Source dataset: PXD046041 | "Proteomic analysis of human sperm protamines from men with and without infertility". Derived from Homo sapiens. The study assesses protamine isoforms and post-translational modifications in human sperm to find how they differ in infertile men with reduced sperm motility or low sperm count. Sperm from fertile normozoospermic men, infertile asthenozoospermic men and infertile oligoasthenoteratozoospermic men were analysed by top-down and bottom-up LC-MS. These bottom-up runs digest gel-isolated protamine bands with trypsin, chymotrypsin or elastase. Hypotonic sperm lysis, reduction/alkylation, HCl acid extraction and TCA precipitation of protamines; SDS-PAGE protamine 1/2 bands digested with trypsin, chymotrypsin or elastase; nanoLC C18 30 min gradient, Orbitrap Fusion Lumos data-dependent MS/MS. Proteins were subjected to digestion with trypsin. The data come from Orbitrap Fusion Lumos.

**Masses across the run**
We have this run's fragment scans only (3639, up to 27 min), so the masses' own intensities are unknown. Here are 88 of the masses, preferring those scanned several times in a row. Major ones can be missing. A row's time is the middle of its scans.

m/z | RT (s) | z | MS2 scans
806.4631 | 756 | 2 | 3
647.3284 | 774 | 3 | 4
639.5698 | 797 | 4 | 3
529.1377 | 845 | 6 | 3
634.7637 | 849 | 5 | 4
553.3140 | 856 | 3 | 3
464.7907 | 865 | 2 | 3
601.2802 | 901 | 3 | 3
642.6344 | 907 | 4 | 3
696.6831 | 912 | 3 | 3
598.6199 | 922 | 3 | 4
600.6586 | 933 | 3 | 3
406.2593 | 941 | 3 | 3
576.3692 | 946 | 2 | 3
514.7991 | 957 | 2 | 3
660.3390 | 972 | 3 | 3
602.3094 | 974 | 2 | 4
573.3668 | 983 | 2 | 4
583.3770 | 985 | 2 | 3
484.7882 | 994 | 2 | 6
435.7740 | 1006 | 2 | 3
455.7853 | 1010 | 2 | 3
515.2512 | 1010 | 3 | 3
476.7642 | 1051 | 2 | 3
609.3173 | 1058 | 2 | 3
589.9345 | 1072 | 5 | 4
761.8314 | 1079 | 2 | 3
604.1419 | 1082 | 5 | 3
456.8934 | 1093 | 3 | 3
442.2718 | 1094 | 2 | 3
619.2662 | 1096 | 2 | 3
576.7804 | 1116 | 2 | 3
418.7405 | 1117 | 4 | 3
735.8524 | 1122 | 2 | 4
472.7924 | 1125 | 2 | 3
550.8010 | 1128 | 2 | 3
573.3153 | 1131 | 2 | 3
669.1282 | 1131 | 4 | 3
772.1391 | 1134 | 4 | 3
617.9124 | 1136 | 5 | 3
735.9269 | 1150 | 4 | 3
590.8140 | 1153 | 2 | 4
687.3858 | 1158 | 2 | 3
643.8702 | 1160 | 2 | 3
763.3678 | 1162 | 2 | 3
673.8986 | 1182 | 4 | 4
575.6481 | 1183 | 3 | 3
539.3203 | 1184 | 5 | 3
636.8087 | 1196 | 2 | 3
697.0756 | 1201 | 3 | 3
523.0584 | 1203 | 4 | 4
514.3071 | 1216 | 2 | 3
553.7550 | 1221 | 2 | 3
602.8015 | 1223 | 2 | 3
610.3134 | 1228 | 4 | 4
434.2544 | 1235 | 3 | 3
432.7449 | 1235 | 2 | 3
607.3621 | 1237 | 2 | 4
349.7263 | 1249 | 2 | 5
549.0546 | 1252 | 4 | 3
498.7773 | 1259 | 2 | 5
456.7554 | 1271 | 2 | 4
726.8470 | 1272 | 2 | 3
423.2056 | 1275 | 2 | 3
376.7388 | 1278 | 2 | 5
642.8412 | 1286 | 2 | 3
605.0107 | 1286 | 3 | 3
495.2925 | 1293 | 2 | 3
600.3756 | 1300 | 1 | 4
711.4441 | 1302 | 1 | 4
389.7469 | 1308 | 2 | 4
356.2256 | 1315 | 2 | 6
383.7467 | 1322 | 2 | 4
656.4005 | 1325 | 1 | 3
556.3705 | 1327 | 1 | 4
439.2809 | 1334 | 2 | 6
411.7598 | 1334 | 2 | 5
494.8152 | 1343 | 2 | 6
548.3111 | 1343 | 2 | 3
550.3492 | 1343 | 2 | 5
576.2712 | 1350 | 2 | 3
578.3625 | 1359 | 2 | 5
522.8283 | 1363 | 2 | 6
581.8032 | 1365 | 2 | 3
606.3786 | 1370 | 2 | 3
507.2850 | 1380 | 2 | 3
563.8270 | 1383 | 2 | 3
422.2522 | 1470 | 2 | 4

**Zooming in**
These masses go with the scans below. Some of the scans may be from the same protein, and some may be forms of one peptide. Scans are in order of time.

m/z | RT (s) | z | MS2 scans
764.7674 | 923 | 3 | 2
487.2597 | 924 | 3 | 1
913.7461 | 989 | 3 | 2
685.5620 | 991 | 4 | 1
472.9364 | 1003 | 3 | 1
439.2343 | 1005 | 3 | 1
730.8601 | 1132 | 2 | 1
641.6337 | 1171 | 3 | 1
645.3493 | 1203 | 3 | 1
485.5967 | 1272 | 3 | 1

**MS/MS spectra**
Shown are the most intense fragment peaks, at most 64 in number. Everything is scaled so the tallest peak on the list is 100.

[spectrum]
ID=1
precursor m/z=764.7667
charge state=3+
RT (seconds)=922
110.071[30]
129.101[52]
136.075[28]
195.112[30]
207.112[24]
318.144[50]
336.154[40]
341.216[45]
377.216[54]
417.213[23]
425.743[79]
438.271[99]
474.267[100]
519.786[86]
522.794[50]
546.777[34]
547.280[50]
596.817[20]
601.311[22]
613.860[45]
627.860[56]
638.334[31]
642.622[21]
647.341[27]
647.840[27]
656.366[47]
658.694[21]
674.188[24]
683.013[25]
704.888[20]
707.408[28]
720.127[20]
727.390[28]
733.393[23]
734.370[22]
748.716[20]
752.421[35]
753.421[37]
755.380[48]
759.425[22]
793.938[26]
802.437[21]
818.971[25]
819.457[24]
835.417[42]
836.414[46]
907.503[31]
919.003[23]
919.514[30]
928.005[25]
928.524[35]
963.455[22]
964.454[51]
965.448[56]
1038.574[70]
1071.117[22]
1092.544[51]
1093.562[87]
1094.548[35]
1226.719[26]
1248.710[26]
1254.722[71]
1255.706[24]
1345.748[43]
Leading candidate: REEIKPPPPPLPPHPATPPPK [90%]
Peak identities: 474.267 b8^2, 438.271 y4, 519.786 y10^2, 425.743 b7^2, 1254.722 b11, 1038.574 y10, 627.860 b11^2, 377.216 b6^2, 129.101 y1-H2O, 522.794 b9^2, 656.366 b5, 341.216 y3, 1345.748 y13, 753.421 b6, 195.112 int PP, 110.071 immonium H, 919.514 b17-NH3^2, 707.408 y7, 1226.719 a11, 1248.710 y12, 928.005 b17^2, 818.971 y16^2, 919.003 b17-H2O^2, 601.311 int PPHPAT

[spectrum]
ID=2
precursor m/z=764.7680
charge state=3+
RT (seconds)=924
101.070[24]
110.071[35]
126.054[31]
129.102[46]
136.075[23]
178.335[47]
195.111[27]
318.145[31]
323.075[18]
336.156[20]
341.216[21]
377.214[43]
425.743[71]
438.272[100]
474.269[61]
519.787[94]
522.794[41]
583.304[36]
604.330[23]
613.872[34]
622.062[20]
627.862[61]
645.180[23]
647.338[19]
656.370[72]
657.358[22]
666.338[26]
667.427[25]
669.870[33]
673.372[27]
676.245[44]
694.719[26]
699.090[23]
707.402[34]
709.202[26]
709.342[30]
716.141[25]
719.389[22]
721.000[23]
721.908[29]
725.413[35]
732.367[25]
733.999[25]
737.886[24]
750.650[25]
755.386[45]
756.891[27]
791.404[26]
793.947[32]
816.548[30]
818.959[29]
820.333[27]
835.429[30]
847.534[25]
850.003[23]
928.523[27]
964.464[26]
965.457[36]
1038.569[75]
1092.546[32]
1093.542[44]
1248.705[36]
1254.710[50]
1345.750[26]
The same precursor as scan 1 and at about the same time. Shared peaks include scan 1's y3, y4, y7, y10, y10^2, y12, y13 and y16^2.
Leading candidate: REEIKPPPPPLPPHPATPPPK [90%]
Peak identities: 438.272 y4, 519.787 y10^2, 1038.569 y10, 656.370 b5, 425.743 b7^2, 474.269 b8^2, 627.862 b11^2, 1254.710 b11, 129.102 y1-H2O, 377.214 b6^2, 522.794 b9^2, 1248.705 y12, 110.071 immonium H, 707.402 y7, 721.908 y14^2, 818.959 y16^2, 195.111 int PP, 1345.750 y13, 341.216 y3

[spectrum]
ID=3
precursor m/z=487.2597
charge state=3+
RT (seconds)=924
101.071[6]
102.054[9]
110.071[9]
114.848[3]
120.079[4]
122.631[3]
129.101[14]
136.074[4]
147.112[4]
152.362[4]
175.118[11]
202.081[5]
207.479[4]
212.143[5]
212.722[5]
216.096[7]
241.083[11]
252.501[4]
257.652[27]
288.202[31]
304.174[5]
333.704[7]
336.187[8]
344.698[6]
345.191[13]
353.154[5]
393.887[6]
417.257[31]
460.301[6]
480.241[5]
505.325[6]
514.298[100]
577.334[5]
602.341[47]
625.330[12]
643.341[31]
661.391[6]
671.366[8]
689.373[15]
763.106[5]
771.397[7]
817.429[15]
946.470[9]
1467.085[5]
Leading candidate: RFIANSQEPEIR [99%]
Peak identities: 514.298 y4, 602.341 b5, 288.202 y2, 417.257 b3, 643.341 y5, 257.652 y4^2, 689.373 b6, 817.429 b7, 345.191 b6^2, 625.330 y5-H2O, 175.118 y1, 946.470 b8, 102.054 immonium E, 671.366 b6-H2O, 336.187 b6-H2O^2, 771.397 y6, 216.096 int SQ, 101.071 immonium Q, 304.174 b2, 202.081 int NS, 120.079 immonium F

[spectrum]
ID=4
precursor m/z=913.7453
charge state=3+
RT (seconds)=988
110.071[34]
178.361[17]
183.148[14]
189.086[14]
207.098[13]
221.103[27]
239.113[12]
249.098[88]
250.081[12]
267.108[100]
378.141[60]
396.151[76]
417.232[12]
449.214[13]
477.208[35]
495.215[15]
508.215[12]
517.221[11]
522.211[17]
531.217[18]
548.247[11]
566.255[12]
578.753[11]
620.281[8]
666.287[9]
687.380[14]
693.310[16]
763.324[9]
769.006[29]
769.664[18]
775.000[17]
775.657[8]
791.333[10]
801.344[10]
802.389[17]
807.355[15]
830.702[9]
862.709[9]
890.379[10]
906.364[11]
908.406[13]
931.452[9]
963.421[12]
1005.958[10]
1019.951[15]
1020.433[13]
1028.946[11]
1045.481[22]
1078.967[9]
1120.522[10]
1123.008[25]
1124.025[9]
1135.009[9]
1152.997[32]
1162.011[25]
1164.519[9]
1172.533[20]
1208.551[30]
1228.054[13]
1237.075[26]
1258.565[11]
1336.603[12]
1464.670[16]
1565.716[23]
Leading candidate: EHEVAQDDHLTQQYNEDRNPIST [99%]
Peak identities: 267.108 b2, 249.098 b2-H2O, 396.151 b3, 378.141 b3-H2O, 477.208 b4-H2O, 110.071 immonium H, 1152.997 b19-H2O^2, 1208.551 y10, 1237.075 y21^2, 1162.011 b19^2, 1123.008 y19^2, 1565.716 y13, 1045.481 y9, 1172.533 y20^2, 531.217 b9^2, 522.211 b9-H2O^2, 1464.670 y12, 693.310 b12-H2O^2, 495.215 b4, 189.086 y2-H2O, 687.380 y6, 207.098 y2, 1228.054 y21-H2O^2, 566.255 b5, 1336.603 y11, 417.232 y4, 239.113 a2, 548.247 b5-H2O, 578.753 b10-H2O^2, 906.364 b8-H2O, 1258.565 b21-NH3^2, 791.333 b7-H2O, 1078.967 y18-NH3^2, 931.452 y8

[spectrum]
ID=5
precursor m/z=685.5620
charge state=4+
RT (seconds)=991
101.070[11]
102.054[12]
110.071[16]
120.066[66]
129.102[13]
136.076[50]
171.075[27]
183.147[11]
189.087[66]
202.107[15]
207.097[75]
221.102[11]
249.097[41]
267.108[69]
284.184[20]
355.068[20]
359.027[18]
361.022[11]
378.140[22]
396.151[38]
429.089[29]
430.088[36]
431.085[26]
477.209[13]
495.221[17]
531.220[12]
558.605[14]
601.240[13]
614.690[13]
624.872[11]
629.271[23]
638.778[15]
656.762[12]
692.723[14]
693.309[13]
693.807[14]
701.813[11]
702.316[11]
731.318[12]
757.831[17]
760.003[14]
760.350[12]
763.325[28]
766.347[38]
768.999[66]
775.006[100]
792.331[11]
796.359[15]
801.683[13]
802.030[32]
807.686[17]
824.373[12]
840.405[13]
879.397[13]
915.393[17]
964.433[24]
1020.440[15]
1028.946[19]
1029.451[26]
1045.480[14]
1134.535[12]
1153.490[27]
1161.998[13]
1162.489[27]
The same neutral mass as scan 4, at another charge and at about the same time. The peaks in common include that scan's b2, b3, b4, b9^2, b19^2, y2 and y9.
Leading candidate: EHEVAQDDHLTQQYNEDRNPIST [90%]
Peak identities: 775.006 b19^3, 207.097 y2, 267.108 b2, 189.087 y2-H2O, 120.066 y1, 136.076 immonium Y, 249.097 b2-H2O, 396.151 b3, 766.347 b13^2, 1153.490 b19-NH3^2, 629.271 b11-H2O^2, 378.140 b3-H2O, 495.221 b4, 757.831 b13-NH3^2, 110.071 immonium H, 1045.480 y9, 693.807 b12-NH3^2, 693.309 b12-H2O^2, 1161.998 b19^2, 477.209 b4-H2O, 531.220 b9^2, 102.054 a1, 702.316 b12^2, 101.070 immonium Q, 792.331 b7-NH3

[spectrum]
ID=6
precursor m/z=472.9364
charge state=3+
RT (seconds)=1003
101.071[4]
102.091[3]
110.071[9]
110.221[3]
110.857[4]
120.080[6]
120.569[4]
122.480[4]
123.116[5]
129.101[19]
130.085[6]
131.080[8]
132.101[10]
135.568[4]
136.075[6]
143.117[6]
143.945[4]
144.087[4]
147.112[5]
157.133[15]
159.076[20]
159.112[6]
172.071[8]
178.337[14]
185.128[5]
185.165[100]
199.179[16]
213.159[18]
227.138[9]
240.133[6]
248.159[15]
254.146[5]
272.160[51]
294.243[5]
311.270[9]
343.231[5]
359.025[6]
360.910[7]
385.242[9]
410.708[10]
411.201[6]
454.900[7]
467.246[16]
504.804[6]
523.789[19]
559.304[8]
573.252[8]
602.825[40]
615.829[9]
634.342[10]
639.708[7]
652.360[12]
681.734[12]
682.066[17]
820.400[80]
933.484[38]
Leading candidate: LVSALIGEEKETK [99%]
Peak identities: 185.165 a2, 820.400 y7, 272.160 int SAL, 602.825 y11^2, 933.484 y8, 159.076 int SA, 523.789 y9^2, 129.101 y1-H2O, 213.159 b2, 467.246 y8^2, 157.133 int AL-CO, 248.159 y2, 652.360 y12^2, 410.708 y7^2, 634.342 y5, 385.242 int SALI, 131.080 int SA-CO, 559.304 y10^2, 130.085 y1-NH3, 147.112 y1, 185.128 int AL

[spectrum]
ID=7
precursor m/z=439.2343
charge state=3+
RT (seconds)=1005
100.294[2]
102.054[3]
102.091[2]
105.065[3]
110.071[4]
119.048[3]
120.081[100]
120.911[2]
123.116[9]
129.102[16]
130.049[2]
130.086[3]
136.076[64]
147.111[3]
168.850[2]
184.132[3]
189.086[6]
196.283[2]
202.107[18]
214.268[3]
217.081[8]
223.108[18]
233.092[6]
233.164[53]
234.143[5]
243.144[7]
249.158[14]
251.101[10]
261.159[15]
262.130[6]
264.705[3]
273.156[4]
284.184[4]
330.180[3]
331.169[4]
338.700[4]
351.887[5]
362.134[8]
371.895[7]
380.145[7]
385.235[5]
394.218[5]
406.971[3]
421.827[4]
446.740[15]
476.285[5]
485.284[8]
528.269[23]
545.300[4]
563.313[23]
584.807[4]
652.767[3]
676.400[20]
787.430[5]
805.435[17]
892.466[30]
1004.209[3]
Leading candidate: FLYSELSNKSK [99%]
Peak identities: 120.081 immonium F, 136.076 immonium Y, 233.164 a2, 892.466 y8, 563.313 y5, 528.269 y9^2, 676.400 y6, 223.108 int YS-CO, 805.435 y7, 129.102 y1-H2O, 446.740 y8^2, 261.159 b2, 251.101 int YS, 217.081 int SE, 362.134 int YSE-H2O, 243.144 b2-H2O, 380.145 int YSE, 233.092 int YS-H2O, 189.086 int SE-CO, 787.430 y7-H2O, 234.143 y2, 394.218 y7-H2O^2, 476.285 y4, 584.807 y10^2, 273.156 y5-H2O^2, 545.300 y5-H2O, 338.700 y6^2, 102.054 immonium E, 147.111 y1, 130.086 y1-NH3

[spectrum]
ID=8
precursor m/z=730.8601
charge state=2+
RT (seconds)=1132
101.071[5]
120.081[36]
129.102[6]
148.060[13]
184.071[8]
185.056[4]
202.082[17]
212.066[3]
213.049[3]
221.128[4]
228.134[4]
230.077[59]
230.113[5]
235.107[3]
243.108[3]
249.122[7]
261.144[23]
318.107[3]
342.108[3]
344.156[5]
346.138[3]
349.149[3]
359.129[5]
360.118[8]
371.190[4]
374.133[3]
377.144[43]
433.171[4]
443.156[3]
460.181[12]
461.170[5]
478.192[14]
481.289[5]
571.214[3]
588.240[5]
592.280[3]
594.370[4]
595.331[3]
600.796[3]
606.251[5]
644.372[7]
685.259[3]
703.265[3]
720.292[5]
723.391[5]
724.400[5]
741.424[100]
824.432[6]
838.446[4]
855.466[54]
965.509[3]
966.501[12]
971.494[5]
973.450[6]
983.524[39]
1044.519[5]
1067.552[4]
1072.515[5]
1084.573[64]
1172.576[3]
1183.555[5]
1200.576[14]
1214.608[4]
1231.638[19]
Leading candidate: NDFTQNPRVQLE [99%]
Peak identities: 741.424 y6, 1084.573 y9, 230.077 b2, 855.466 y7, 377.144 b3, 983.524 y8, 120.081 immonium F, 261.144 y2, 1231.638 y10, 202.082 a2, 1200.576 b10, 478.192 b4, 148.060 y1, 966.501 y8-NH3, 460.181 b4-H2O, 360.118 b3-NH3, 644.372 y5, 249.122 int FT, 973.450 b8, 724.400 y6-NH3, 1044.519 a9, 588.240 b5-H2O, 481.289 int PRVQ, 606.251 b5, 1072.515 b9, 720.292 b6, 101.071 immonium Q, 461.170 b4-NH3, 230.113 int TQ, 1183.555 b10-NH3, 344.156 int TQN, 371.190 y3-H2O, 838.446 y7-NH3, 594.370 int PRVQL, 228.134 int VQ, 1067.552 y9-NH3, 1214.608 y10-NH3, 221.128 int FT-CO, 243.108 int QN, 703.265 b6-NH3, 213.049 b2-NH3, 600.796 b10^2, 592.280 b10-NH3^2, 349.149 a3, 212.066 b2-H2O, 965.509 y8-H2O, 1172.576 a10

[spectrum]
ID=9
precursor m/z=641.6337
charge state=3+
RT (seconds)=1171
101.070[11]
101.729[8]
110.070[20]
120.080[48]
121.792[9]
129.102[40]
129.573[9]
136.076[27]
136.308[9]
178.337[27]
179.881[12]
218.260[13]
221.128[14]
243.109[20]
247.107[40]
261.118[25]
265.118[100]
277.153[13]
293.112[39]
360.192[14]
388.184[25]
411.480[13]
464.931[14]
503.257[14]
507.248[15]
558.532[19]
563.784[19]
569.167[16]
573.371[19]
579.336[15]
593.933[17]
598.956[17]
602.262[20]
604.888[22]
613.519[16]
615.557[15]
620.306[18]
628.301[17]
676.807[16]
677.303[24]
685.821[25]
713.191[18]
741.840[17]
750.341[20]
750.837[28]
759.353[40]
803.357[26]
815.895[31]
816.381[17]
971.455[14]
Leading candidate: EYLFDTHTLGNENKQN [90%]
Peak identities: 265.118 a2, 120.080 immonium F, 759.353 y13^2, 293.112 b2, 815.895 y14^2, 750.837 y13-NH3^2, 136.076 immonium Y, 803.357 y7, 388.184 b3-H2O, 261.118 y2, 685.821 y12^2, 677.303 y12-NH3^2, 750.341 y13-H2O^2, 243.109 y2-H2O, 110.070 immonium H, 628.301 y11^2, 676.807 y12-H2O^2, 503.257 y4, 277.153 int YL, 101.070 immonium Q

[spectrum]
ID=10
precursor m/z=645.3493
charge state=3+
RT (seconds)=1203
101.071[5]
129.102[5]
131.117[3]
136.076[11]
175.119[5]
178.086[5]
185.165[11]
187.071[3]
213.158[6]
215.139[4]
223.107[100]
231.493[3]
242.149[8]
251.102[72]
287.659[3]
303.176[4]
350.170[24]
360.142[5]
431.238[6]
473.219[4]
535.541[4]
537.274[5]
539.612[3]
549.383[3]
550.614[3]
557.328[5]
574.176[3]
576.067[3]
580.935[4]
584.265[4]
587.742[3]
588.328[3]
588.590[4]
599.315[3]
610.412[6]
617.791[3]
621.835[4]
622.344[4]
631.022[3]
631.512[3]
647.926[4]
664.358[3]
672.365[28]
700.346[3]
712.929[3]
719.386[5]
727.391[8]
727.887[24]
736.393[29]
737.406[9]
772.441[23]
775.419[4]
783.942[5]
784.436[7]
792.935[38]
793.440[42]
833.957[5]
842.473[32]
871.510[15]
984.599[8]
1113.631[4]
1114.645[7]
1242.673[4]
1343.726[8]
Leading candidate: SYVLQTEELVVNKQQR [99%]
Peak identities: 223.107 a2, 251.102 b2, 793.440 y13^2 iso1, 792.935 y13^2, 842.473 y14^2, 736.393 y12^2, 672.365 y11^2, 350.170 b3, 727.887 y12-NH3^2, 772.441 y6, 871.510 y7, 136.076 immonium Y, 185.165 int VL-CO, 1343.726 y11, 984.599 y8, 727.391 y12-H2O^2, 242.149 int LQ, 784.436 y13-NH3^2, 213.158 int VL, 431.238 y3, 783.942 y13-H2O^2, 557.328 y9^2, 101.071 immonium Q, 833.957 y14-NH3^2, 175.119 y1, 360.142 int TEE, 1113.631 y9, 1242.673 y10, 621.835 y10^2, 303.176 y2

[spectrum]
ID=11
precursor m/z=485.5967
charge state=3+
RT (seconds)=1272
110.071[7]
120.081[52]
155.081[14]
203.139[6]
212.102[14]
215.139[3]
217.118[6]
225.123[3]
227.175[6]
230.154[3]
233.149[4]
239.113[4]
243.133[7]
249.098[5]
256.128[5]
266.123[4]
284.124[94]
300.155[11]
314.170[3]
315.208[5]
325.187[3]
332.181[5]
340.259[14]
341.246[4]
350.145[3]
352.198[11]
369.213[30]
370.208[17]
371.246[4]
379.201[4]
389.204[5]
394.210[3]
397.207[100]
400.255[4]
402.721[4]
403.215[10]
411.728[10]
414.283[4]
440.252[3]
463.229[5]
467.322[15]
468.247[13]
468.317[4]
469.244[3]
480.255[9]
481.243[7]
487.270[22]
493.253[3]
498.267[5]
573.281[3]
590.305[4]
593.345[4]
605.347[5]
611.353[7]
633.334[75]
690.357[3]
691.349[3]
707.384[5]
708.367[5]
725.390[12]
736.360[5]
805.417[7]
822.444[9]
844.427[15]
Leading candidate: RTLDFPNIQHTL [99%]
Peak identities: 633.334 b5, 120.081 immonium F, 370.208 y3, 844.427 b7, 725.390 y6, 352.198 y3-H2O, 411.728 y7^2, 403.215 y7-NH3^2, 480.255 y4-H2O, 822.444 y7, 805.417 y7-NH3, 110.071 immonium H, 611.353 y5, 481.243 y4-NH3, 498.267 y4, 708.367 y6-NH3, 707.384 y6-H2O, 402.721 y7-H2O^2, 233.149 y2, 371.246 b3, 593.345 y5-H2O, 590.305 y10-H2O^2, 215.139 y2-H2O, 469.244 b4-NH3, 493.253 int NIQH, 691.349 int PNIQHT, 325.187 int PNI

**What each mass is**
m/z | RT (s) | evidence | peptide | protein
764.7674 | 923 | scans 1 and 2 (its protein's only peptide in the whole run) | REEIKPPPPPLPPHPATPPPK | GAPDHS (rests on one peptide)
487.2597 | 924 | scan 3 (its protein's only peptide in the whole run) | RFIANSQEPEIR | MENT (rests on one peptide)
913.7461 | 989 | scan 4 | EHEVAQDDHLTQQYNEDRNPIST | SEMG2
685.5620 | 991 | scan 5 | EHEVAQDDHLTQQYNEDRNPIST | SEMG2
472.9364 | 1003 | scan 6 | LVSALIGEEKETK | AKAP4
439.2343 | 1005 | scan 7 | FLYSELSNKSK | AKAP4
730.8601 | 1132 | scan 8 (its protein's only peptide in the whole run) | NDFTQNPRVQLE | ROPN1 (rests on one peptide)
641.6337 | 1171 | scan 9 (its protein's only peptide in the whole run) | EYLFDTHTLGNENKQN | FTMT (rests on one peptide)
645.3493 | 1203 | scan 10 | SYVLQTEELVVNKQQR | SEMG2
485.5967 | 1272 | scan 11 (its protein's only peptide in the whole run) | RTLDFPNIQHTL | PIERCE2 (rests on one peptide)

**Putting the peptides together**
- Scans 4, 5 and 10: 2 peptides of Semenogelin-2 (SEMG2, Q02383). These scans cover residues 193-208 and 560-582 of its 582 residues.
- Scans 6 and 7: 2 peptides of A-kinase anchor protein 4 (AKAP4, Q5JQC9). These scans cover residues 301-311 and 430-442 of its 854 residues.